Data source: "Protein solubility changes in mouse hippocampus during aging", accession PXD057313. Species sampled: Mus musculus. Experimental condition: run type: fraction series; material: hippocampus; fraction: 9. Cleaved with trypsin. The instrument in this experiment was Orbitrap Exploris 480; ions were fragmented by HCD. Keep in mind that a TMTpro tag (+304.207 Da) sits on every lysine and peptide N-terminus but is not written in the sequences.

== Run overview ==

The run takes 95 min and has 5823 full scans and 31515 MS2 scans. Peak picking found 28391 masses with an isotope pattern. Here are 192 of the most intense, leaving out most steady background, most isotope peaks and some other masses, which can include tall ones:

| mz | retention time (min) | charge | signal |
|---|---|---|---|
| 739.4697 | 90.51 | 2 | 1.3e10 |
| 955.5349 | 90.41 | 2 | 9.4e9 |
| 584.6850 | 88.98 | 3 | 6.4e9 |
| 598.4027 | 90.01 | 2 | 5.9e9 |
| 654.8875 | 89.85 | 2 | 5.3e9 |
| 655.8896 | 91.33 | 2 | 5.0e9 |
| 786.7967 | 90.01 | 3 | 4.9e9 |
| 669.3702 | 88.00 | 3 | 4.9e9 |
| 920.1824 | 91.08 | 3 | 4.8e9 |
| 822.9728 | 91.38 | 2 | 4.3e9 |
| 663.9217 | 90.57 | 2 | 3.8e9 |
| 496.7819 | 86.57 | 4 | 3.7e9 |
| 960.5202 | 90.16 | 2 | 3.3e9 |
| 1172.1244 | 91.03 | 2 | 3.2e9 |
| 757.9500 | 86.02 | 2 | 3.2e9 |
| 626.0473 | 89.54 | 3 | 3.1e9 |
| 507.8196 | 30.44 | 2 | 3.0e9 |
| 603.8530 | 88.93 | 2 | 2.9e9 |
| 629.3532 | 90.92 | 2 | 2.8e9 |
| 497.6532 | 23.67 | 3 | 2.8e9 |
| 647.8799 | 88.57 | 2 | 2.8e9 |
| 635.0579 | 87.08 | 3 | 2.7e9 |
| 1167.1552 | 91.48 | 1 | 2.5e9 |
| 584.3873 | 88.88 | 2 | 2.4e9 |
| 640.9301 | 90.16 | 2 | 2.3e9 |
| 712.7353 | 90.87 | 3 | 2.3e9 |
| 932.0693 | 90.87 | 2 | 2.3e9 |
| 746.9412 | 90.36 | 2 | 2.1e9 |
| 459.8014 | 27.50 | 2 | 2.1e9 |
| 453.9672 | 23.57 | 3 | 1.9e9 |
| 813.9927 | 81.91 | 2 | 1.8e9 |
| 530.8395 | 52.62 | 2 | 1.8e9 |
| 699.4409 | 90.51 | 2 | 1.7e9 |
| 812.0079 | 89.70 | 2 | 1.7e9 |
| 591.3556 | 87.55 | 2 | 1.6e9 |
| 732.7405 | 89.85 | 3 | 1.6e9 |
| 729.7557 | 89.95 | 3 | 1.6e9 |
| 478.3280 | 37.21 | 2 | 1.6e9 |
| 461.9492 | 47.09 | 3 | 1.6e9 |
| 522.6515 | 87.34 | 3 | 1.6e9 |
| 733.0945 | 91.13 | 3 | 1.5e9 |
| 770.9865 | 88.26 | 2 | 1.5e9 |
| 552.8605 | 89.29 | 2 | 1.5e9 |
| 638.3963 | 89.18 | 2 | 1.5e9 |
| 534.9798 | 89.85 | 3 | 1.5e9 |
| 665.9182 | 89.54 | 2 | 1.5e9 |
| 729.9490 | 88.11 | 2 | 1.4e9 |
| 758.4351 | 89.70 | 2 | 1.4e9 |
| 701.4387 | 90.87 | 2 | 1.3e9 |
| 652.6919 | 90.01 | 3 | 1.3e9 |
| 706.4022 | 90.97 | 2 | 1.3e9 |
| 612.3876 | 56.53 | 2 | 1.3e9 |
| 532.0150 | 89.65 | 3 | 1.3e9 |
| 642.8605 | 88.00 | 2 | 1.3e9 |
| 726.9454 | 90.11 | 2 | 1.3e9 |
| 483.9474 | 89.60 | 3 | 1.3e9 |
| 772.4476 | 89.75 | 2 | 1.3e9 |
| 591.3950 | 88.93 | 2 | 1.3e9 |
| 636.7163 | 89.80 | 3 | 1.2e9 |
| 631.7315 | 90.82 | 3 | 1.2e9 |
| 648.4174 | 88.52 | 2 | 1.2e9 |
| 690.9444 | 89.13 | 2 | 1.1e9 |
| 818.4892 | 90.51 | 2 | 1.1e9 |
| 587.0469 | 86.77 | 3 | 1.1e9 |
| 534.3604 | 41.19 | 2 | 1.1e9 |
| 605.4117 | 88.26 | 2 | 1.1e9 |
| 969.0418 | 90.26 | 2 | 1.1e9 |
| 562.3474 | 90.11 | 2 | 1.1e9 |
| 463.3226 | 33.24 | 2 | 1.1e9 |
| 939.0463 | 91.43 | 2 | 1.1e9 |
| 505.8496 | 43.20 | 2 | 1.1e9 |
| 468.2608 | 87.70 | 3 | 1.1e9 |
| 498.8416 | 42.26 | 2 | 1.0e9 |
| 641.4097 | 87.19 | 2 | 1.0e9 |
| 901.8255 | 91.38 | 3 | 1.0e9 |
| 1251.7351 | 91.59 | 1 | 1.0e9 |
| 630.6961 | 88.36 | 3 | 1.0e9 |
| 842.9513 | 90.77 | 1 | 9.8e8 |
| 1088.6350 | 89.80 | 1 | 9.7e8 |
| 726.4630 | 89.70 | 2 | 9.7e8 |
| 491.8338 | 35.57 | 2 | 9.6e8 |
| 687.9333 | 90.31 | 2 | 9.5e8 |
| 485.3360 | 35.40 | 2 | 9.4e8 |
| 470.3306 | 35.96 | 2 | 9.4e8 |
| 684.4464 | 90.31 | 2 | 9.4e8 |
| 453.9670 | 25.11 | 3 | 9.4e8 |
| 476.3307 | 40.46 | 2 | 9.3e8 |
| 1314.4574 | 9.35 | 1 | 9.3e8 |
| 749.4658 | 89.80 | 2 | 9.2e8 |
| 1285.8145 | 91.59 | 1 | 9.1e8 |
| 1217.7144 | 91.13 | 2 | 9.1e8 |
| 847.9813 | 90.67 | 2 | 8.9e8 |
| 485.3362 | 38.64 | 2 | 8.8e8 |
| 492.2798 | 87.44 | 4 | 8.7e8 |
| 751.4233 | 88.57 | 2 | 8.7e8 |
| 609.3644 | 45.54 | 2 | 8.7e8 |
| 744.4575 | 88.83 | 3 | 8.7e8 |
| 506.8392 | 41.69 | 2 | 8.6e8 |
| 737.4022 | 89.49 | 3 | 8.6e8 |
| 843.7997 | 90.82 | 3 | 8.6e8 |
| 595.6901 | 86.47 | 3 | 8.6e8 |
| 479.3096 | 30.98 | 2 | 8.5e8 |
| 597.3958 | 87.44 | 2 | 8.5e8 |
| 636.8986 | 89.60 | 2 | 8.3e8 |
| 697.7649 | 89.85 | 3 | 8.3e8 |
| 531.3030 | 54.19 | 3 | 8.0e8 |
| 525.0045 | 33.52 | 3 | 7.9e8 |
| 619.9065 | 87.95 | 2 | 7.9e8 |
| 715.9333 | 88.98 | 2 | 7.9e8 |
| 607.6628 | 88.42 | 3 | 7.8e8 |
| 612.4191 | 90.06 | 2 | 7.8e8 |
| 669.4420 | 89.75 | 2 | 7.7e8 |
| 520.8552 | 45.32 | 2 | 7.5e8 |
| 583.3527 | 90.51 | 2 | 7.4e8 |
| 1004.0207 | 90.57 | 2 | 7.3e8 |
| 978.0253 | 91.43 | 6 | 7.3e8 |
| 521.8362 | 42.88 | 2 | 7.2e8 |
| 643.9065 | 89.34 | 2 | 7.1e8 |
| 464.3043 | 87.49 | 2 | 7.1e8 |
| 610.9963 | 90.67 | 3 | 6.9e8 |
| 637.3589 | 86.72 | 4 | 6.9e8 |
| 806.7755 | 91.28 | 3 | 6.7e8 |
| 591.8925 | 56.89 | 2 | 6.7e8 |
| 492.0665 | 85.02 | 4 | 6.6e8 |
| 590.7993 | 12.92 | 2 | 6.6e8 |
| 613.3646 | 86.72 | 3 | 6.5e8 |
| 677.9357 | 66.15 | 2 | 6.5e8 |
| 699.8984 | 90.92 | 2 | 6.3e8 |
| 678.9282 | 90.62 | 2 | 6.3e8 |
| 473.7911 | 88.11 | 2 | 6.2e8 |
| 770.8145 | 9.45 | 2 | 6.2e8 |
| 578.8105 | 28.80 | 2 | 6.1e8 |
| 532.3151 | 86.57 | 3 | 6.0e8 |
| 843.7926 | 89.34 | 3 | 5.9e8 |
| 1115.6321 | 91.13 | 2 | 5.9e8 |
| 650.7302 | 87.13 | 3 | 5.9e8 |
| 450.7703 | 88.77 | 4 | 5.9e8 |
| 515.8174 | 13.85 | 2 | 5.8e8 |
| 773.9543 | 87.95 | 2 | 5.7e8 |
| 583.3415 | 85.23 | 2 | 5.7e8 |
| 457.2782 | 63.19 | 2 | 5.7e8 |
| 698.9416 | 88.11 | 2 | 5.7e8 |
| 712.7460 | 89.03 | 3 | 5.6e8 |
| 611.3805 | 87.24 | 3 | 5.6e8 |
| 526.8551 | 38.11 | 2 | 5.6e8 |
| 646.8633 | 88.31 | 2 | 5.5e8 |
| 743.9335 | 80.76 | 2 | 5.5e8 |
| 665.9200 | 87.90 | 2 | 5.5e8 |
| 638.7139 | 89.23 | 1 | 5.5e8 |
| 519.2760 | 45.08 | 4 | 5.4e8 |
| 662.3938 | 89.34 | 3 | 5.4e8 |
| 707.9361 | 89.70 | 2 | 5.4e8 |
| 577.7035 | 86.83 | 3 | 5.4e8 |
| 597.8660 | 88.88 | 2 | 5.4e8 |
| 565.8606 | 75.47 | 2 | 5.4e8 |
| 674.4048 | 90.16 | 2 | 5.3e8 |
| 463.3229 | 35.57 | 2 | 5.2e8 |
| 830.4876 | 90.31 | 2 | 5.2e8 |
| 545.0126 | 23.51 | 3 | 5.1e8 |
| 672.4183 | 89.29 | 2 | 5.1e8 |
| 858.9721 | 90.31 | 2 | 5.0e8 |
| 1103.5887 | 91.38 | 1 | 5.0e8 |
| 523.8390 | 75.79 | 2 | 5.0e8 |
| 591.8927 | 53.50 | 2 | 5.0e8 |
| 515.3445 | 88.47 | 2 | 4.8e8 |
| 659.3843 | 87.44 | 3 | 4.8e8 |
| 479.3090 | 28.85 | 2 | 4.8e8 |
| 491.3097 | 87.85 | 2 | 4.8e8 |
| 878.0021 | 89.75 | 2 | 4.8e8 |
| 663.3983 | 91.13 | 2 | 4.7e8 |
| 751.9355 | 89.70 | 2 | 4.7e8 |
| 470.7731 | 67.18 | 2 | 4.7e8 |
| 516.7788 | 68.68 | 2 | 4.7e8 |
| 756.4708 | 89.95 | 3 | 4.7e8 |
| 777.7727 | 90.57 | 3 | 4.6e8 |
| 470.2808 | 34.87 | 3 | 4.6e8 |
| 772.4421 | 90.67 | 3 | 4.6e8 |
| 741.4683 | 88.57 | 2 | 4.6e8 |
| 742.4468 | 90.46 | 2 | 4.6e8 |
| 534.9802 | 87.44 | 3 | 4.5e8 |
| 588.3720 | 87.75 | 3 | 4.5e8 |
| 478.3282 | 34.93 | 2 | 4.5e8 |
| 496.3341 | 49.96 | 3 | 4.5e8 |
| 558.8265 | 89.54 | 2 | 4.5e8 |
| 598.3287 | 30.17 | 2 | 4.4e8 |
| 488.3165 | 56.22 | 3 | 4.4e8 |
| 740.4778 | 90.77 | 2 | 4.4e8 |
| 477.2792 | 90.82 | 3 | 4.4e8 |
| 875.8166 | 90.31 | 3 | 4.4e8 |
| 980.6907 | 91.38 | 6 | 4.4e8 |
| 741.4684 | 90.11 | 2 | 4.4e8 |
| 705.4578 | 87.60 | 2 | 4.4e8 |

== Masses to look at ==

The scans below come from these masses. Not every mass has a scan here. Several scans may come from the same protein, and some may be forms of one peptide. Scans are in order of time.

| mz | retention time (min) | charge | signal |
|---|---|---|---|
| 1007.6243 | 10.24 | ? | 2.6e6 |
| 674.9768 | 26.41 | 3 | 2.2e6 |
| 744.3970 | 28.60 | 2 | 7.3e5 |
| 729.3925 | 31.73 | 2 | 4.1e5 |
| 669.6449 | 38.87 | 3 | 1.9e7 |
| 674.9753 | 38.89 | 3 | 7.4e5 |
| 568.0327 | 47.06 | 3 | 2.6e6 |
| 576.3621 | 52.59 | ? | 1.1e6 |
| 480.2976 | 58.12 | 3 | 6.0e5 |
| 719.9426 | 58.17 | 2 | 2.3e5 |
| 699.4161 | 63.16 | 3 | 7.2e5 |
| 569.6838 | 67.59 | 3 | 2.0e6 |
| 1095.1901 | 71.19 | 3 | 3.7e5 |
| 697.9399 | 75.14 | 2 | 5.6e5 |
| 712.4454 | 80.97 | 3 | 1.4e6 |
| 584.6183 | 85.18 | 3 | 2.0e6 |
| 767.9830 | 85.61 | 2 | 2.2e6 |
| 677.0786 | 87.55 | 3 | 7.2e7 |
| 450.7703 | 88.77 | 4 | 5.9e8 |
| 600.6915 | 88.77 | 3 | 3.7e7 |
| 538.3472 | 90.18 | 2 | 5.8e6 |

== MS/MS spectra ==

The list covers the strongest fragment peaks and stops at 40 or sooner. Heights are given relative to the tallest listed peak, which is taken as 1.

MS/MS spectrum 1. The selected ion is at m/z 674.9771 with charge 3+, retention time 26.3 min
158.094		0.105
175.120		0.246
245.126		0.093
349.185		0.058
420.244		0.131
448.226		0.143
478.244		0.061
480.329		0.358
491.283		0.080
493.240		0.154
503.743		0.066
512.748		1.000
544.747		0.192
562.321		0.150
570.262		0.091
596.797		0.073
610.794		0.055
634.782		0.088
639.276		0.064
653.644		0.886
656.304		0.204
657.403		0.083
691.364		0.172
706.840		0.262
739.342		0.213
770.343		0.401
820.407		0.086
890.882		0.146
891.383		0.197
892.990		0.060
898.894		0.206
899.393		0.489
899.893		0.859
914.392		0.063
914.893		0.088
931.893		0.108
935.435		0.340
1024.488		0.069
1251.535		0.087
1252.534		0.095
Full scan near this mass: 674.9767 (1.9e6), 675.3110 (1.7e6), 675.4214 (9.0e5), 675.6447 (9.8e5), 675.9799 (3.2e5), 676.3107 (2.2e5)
Top candidate: DAAEEDERM[+15.9949]YGSSSR
Est. probability: 0.99
From: Protein bassoon (Bsn, O88737)
Peak identities:
158.094: y1-NH3+
175.120: y1+
245.126: y2-NH3+
349.185: y3+
420.244: b1+
491.283: b2+
493.240: y5+
512.748: y9-CH4SO++
544.747: y9++
562.321: b3+
610.794: b8++
639.276: y6-NH3+
653.644: p-CH4SO+++
656.304: y6+
691.364: b4+
739.342: y7-CH4SO+
820.407: b5+
935.435: b6+
1024.488: y9-CH4SO+

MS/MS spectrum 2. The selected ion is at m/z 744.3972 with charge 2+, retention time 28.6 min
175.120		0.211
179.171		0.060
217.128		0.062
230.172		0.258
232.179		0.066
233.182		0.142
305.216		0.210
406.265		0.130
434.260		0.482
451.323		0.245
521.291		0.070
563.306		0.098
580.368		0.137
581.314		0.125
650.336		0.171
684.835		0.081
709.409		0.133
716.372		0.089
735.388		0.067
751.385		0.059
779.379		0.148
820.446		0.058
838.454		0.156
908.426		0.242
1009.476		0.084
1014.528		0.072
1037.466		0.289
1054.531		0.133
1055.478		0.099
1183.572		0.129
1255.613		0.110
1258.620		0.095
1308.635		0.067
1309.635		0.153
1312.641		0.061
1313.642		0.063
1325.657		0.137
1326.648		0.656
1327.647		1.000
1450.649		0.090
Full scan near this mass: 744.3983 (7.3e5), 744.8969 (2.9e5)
Top candidate: ESEEEEK
Est. probability: 0.98
From: Neurofilament light polypeptide (Nefl, P08551)
Peak identities:
305.216: intact tag
406.265: a1+
434.260: b1+
451.323: y1+
521.291: b2+
580.368: y2+
650.336: b3+
709.409: y3+
735.388: p-H2O++
751.385: a4+
779.379: b4+
820.446: y4-H2O+
838.454: y4+
908.426: b5+
1009.476: a6+
1037.466: b6+
1054.531: y6+

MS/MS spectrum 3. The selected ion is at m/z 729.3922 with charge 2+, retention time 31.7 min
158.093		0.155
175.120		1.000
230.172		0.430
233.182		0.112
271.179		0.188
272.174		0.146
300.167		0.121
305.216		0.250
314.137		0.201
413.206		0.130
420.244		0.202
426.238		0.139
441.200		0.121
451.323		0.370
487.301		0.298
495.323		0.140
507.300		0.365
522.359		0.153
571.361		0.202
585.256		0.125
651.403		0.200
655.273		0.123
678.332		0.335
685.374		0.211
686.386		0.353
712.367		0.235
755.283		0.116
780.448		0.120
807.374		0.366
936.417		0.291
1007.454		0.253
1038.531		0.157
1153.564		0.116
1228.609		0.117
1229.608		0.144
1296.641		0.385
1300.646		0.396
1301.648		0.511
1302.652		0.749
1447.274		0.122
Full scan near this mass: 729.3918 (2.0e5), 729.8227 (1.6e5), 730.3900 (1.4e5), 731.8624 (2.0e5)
Top candidate: DEEEEAK
Est. probability: 0.98
From: DNA-directed RNA polymerase III subunit RPC4 (Polr3d, Q91WD1) (or a close relative)
Peak identities:
305.216: intact tag
420.244: b1+
451.323: y1+
522.359: y2+
651.403: y3+
678.332: b3+
780.448: y4+
807.374: b4+
936.417: b5+
1007.454: b6+
1038.531: y6+

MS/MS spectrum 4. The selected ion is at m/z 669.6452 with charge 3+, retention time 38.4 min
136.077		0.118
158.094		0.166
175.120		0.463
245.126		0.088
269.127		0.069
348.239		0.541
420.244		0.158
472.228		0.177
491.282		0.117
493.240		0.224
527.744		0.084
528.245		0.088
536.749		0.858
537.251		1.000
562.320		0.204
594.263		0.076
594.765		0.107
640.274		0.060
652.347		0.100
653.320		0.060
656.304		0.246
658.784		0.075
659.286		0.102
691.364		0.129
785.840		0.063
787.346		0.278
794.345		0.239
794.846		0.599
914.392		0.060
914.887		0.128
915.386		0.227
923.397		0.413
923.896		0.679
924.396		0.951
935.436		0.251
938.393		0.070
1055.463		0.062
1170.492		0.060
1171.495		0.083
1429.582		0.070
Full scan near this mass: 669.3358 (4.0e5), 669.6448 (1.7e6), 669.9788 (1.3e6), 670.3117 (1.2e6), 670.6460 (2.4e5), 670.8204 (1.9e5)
Relative to scan 1, this peptide measures about 16.00 Da lighter. Shared peaks include that scan's b1+, b2+, b3+, b4+, b6+, y1+, y5+ and y6+. Moved by the same mass, divided by the ion's charge: that scan's y9++ to 536.749.
Top candidate: DAAEEDERMYGSSSR
Est. probability: 0.99
From: Protein bassoon (Bsn, O88737)
Peak identities:
136.077: Y immonium
158.094: y1-NH3+
175.120: y1+
245.126: y2-NH3+
420.244: b1+
472.228: y8++
491.282: b2+
493.240: y5+
527.744: y9-H2O++
528.245: y9-H2O++ iso1
536.749: y9++
537.251: y9++ iso1
562.320: b3+
594.263: y10++
594.765: y10++ iso1
656.304: y6+
658.784: y11++
659.286: y11++ iso1
691.364: b4+
787.346: y7+
794.345: y14++
935.436: b6+
1055.463: y9-NH3+
1170.492: y10-NH3+
1171.495: y10-NH3+ iso1

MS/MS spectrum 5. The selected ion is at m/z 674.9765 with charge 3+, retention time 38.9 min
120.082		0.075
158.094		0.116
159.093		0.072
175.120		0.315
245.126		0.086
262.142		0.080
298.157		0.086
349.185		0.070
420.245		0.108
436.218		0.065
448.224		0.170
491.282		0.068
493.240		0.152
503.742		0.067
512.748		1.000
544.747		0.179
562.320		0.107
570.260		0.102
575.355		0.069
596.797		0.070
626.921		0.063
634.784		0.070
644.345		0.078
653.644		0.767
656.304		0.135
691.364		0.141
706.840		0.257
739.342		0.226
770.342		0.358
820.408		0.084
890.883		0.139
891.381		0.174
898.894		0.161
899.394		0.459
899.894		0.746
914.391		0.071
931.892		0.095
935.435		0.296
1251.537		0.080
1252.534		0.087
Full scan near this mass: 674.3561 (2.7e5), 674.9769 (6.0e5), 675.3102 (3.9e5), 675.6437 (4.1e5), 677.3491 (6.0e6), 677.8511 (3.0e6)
Same precursor as scan 1, but 13 min later. Recurring here: scan 1's b4+, b5+, b6+, y1+, y3+, y5+, y6+ and y9++.
Top candidate: DAAEEDERM[+15.9949]YGSSSR
Est. probability: 0.99
From: Protein bassoon (Bsn, O88737)
Peak identities:
158.094: y1-NH3+
175.120: y1+
245.126: y2-NH3+
349.185: y3+
420.245: b1+
436.218: y4+
491.282: b2+
493.240: y5+
512.748: y9-CH4SO++
544.747: y9++
562.320: b3+
653.644: p-CH4SO+++
656.304: y6+
691.364: b4+
739.342: y7-CH4SO+
820.408: b5+
935.435: b6+

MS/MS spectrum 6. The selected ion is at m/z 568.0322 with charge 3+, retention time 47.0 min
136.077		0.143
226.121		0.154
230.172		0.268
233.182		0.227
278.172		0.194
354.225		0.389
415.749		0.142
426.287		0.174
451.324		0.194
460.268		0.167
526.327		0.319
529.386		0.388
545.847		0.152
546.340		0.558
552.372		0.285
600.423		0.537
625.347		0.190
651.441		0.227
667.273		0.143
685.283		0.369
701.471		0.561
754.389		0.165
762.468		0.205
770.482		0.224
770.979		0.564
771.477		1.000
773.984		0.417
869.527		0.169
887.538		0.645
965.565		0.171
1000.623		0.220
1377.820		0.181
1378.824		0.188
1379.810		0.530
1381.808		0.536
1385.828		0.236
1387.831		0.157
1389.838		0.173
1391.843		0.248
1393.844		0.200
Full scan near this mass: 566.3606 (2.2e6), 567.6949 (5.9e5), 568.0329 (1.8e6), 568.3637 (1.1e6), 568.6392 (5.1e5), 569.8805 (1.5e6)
Top candidate: KNAEVTK
Est. probability: 0.90
From: Huntingtin-interacting protein 1 (Hip1, Q8VD75)
Peak identities:
426.287: b2++
451.324: y1+
526.327: b4++
552.372: y2+
651.441: y3+
762.468: y4-H2O+
965.565: y6+

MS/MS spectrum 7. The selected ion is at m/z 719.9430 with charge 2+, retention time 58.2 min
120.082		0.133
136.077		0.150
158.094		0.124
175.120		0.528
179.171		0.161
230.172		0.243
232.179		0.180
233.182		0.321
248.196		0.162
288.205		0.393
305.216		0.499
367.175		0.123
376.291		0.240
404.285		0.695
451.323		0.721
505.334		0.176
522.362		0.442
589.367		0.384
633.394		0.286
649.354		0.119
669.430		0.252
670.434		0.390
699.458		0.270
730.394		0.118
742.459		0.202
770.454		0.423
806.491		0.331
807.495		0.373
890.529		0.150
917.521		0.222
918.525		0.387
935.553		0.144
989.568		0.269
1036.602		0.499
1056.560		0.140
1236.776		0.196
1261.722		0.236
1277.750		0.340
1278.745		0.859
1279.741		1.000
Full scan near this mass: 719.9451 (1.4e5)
Top candidate: VTQHFAK
Est. probability: 0.99
From: Protein bassoon (Bsn, O88737)
Peak identities:
120.082: F immonium
305.216: intact tag
367.175: internal TQH
376.291: a1+
404.285: b1+
451.323: y1+
505.334: b2+
522.362: y2+
633.394: b3+
669.430: y3+
742.459: a4+
770.454: b4+
806.491: y4+
917.521: b5+

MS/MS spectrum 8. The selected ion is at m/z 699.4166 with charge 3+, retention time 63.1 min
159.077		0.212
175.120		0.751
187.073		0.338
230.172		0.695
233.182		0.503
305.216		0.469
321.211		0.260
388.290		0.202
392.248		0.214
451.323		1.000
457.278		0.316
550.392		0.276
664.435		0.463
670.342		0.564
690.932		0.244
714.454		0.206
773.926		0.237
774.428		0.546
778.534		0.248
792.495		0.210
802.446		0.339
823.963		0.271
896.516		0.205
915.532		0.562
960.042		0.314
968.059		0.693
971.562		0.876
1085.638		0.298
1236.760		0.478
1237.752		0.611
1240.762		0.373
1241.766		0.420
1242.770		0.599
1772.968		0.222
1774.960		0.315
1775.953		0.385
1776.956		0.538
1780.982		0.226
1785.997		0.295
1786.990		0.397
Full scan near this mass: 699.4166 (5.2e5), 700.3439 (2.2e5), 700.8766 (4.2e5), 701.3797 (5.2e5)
Top candidate: SYDKTTQNVK
Est. probability: 0.99
From: Regulator of G-protein signaling 7 (Rgs7, O54829)
Peak identities:
305.216: intact tag
392.248: b1+
451.323: y1+
550.392: y2+
664.435: y3+
670.342: b3+
773.926: b8++
792.495: y4+

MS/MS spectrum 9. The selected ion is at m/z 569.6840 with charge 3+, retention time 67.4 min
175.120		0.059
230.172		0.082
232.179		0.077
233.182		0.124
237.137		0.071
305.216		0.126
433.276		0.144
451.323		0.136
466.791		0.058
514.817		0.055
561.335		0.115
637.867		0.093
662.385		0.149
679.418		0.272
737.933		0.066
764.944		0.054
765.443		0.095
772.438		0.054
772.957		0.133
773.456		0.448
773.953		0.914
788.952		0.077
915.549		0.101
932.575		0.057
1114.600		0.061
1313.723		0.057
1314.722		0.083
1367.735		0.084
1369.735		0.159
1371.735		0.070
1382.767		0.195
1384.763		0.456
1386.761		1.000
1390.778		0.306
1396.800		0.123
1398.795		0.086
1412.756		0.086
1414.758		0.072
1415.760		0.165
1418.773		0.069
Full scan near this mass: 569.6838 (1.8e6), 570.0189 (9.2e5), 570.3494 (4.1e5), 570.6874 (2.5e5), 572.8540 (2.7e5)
Top candidate: QQTLPRPMK
Est. probability: 0.99
From: Protein bassoon (Bsn, O88737)
Peak identities:
305.216: intact tag
433.276: b1+
451.323: y1+
466.791: y5++
514.817: b6++
561.335: b2+
662.385: b3+
679.418: y3+
915.549: y5-NH3+
932.575: y5+

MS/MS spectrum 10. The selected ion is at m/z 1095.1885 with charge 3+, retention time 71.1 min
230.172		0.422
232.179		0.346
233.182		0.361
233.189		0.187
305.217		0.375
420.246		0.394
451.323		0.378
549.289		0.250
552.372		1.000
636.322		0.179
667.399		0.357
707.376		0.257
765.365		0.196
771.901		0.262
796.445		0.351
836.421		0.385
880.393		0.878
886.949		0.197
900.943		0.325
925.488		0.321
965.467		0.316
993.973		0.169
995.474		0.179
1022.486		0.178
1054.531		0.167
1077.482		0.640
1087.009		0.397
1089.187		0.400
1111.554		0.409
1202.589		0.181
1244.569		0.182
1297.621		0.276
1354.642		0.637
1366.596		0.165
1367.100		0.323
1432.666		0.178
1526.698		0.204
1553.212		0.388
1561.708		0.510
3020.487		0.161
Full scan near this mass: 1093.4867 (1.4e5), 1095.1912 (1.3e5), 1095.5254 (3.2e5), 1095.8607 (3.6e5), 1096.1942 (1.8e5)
Top candidate: DESEDTKEEEEGGEGEEEDTK
Est. probability: 0.99
From: Neurofilament light polypeptide (Nefl, P08551)
Peak identities:
305.217: intact tag
420.246: b1+
451.323: y1+
549.289: b2+
552.372: y2+
636.322: b3+
667.399: y3+
707.376: b7++
765.365: b4+
771.901: b8++
796.445: y4+
836.421: b9++
880.393: b5+
900.943: b10++
925.488: y5+
965.467: b11++
993.973: b12++
1022.486: b13++
1054.531: y6+
1087.009: b14++
1089.187: p-H2O+++
1111.554: y7+
1202.589: y16++
1244.569: b17++
1297.621: y9+
1354.642: y10+
1366.596: b19++
1367.100: b19++ iso1
1432.666: y20++

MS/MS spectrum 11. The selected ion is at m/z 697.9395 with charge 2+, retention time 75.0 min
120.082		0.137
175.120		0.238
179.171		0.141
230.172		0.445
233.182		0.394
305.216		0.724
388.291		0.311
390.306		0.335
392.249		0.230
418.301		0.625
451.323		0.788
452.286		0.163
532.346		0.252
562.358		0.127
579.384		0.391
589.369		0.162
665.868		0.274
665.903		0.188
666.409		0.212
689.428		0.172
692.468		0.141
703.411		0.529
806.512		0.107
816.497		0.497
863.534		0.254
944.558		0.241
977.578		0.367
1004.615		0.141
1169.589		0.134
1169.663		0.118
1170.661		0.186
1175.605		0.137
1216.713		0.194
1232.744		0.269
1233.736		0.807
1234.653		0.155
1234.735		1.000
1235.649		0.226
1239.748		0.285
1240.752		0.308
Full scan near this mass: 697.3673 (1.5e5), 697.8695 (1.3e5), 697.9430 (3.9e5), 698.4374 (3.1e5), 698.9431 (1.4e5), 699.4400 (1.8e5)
Top candidate: INGNIQK
Est. probability: 0.99
From: MAM domain-containing glycosylphosphatidylinositol anchor protein 2 (Mdga2, P60755)
Peak identities:
305.216: intact tag
390.306: a1+
418.301: b1+
451.323: y1+
532.346: b2+
562.358: y2-NH3+
579.384: y2+
589.369: b3+
689.428: p-NH3++
692.468: y3+
703.411: b4+
806.512: y4+
816.497: b5+
863.534: y5+
944.558: b6+
977.578: y6+

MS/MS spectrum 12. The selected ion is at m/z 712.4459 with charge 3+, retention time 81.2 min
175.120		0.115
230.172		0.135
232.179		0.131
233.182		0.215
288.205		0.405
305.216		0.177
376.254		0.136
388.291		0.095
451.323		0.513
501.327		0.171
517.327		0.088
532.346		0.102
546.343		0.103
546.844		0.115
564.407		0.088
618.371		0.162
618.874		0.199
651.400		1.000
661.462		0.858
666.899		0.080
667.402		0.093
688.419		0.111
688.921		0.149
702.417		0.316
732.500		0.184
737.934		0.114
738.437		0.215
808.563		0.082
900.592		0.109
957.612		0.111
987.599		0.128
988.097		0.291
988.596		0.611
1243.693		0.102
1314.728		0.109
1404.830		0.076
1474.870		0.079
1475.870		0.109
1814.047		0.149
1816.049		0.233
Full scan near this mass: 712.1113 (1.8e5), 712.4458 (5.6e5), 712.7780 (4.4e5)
Top candidate: AKGPESGPAAPLK
Est. probability: 0.99
From: SH3 and multiple ankyrin repeat domains protein 2 (Shank2, Q80Z38)
Peak identities:
305.216: intact tag
376.254: b1+
451.323: y1+
546.343: b5++
546.844: b5++ iso1
564.407: y2+
618.371: b7++
618.874: b7++ iso1
661.462: y3+
666.899: b8++
667.402: b8++ iso1
702.417: b9++
732.500: y4+
737.934: b10++
808.563: b2+
900.592: y6+
957.612: y7+
1474.870: b10+
1475.870: b10+ iso1

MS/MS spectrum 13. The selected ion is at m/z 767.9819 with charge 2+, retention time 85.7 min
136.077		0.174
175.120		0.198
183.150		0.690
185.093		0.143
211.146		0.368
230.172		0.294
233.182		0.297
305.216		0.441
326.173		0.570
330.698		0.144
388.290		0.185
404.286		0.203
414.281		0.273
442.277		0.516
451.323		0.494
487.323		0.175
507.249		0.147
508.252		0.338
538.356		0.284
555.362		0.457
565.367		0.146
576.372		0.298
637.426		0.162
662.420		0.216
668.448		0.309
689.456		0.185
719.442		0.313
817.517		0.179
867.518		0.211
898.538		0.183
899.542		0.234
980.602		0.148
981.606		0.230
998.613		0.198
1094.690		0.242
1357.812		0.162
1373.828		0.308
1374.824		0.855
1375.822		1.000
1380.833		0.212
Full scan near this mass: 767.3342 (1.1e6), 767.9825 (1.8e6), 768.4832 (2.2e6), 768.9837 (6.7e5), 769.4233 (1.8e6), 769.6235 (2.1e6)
Top candidate: HLLTEVSK
Est. probability: 0.99
From: Activity-regulated cytoskeleton-associated protein (Arc, Q9WV31)
Peak identities:
305.216: intact tag
414.281: a1+
442.277: b1+
451.323: y1+
538.356: y2+
555.362: b2+
637.426: y3+
668.448: b3+
867.518: y5+
898.538: b5+
980.602: y6+

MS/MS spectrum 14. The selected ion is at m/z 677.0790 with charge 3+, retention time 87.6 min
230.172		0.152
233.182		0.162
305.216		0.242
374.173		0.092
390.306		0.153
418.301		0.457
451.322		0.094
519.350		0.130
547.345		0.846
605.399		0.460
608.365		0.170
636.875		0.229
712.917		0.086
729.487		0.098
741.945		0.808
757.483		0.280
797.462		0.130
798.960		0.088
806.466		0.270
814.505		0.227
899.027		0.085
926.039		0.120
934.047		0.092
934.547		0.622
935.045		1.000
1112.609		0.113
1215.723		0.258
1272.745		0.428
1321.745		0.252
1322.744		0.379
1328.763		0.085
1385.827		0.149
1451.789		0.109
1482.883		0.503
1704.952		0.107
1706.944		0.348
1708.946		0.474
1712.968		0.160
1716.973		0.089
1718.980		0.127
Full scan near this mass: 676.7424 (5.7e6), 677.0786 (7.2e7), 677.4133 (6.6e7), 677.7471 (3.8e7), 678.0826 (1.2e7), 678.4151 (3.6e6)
Top candidate: LEPLGPGGVSGRPGK
Est. probability: 0.99
From: Protein bassoon (Bsn, O88737)
Peak identities:
305.216: intact tag
390.306: a1+
418.301: b1+
451.322: y1+
519.350: a2+
547.345: b2+
605.399: y3+
608.365: y10++
636.875: y11++
712.917: b12++
729.487: a4+
741.945: y13++
757.483: b4+
797.462: y14-H2O++
806.466: y14++
814.505: b5+
1215.723: y10+
1272.745: y11+
1385.827: y12+
1482.883: y13+

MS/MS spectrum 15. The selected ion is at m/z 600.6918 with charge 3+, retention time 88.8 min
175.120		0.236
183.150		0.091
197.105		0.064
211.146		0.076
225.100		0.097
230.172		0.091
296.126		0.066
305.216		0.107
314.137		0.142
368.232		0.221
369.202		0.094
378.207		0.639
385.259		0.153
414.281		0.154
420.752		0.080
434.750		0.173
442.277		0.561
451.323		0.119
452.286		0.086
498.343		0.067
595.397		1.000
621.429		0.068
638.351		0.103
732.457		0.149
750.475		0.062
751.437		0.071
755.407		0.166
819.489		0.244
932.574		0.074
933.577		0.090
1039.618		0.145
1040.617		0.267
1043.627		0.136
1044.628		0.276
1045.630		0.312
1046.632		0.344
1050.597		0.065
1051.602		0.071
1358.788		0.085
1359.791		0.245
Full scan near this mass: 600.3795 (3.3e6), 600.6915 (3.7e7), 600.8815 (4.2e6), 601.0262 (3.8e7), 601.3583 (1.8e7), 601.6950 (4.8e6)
Top candidate: HPTDLLSHPLPLR
Est. probability: 0.99
From: Protein bassoon (Bsn, O88737)
Peak identities:
175.120: y1+
183.150: internal PL-CO
197.105: internal SH-CO
211.146: internal PL
225.100: internal SH
296.126: internal PTD-H2O
305.216: intact tag
314.137: internal PTD
368.232: y3-NH3+
369.202: b4-H2O++
378.207: b4++
385.259: y3+
414.281: a1+
434.750: b5++
442.277: b1+
498.343: y4+
595.397: y5+
732.457: y6+
755.407: b4+
819.489: y7+
932.574: y8+
1050.597: b7-H2O+
1051.602: b7-H2O+ iso1
1358.788: y12+

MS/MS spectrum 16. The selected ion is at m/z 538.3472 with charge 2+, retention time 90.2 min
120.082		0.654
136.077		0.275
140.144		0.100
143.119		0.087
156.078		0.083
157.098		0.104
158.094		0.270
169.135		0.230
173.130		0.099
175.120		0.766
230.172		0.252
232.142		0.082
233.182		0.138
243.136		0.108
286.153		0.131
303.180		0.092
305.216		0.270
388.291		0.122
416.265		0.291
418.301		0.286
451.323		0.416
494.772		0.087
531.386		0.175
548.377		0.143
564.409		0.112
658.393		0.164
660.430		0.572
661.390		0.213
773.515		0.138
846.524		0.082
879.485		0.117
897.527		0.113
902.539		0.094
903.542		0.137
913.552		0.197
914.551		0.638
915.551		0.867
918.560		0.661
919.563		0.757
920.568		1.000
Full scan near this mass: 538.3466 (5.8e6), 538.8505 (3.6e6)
Top candidate: LLEIAGR
Est. probability: 0.99
From: Hydroxyacylglutathione hydrolase-like protein (Haghl, Q9DB32)
Peak identities:
158.094: y1-NH3+
175.120: y1+
232.142: y2+
286.153: y3-NH3+
303.180: y3+
305.216: intact tag
416.265: y4+
418.301: b1+
531.386: b2+
658.393: y6+
660.430: b3+
773.515: b4+

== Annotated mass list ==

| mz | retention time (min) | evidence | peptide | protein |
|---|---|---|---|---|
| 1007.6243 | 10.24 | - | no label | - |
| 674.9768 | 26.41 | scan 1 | DAAEEDERM[+15.9949]YGSSSR | Bsn |
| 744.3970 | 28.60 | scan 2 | ESEEEEK | Nefl |
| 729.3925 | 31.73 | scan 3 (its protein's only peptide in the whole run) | DEEEEAK | Polr3d (or a close relative) (rests on one peptide) |
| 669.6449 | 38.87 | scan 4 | DAAEEDERMYGSSSR | Bsn |
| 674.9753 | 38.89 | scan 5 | DAAEEDERM[+15.9949]YGSSSR | Bsn |
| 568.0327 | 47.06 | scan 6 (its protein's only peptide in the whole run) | KNAEVTK | Hip1 (rests on one peptide) |
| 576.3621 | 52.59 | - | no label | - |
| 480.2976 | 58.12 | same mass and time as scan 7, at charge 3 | VTQHFAK | Bsn |
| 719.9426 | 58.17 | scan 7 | VTQHFAK | Bsn |
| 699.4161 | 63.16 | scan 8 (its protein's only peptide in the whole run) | SYDKTTQNVK | Rgs7 (rests on one peptide) |
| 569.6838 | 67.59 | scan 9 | QQTLPRPMK | Bsn |
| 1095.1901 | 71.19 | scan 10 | DESEDTKEEEEGGEGEEEDTK | Nefl |
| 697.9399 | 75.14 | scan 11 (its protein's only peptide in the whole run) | INGNIQK | Mdga2 (rests on one peptide) |
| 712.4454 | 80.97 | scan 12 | AKGPESGPAAPLK | Shank2 |
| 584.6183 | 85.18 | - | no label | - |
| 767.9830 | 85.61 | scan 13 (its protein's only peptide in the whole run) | HLLTEVSK | Arc (rests on one peptide) |
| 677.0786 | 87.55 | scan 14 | LEPLGPGGVSGRPGK | Bsn |
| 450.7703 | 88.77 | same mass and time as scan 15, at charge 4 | HPTDLLSHPLPLR | Bsn |
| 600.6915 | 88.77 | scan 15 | HPTDLLSHPLPLR | Bsn |
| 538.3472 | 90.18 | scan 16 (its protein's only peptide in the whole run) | LLEIAGR | Haghl (rests on one peptide) |

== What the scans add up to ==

- Scans 1, 4, 5, 7, 9, 14 and 15: 5 peptides of Protein bassoon (Bsn, O88737). These scans cover residues 1353-1359, 2052-2064, 2845-2853, 3263-3277 and 3438-3452 of its 3942 residues.
- Scans 2 and 10: 2 peptides of Neurofilament light polypeptide (Nefl, P08551). These scans cover residues 501-528 of its 543 residues.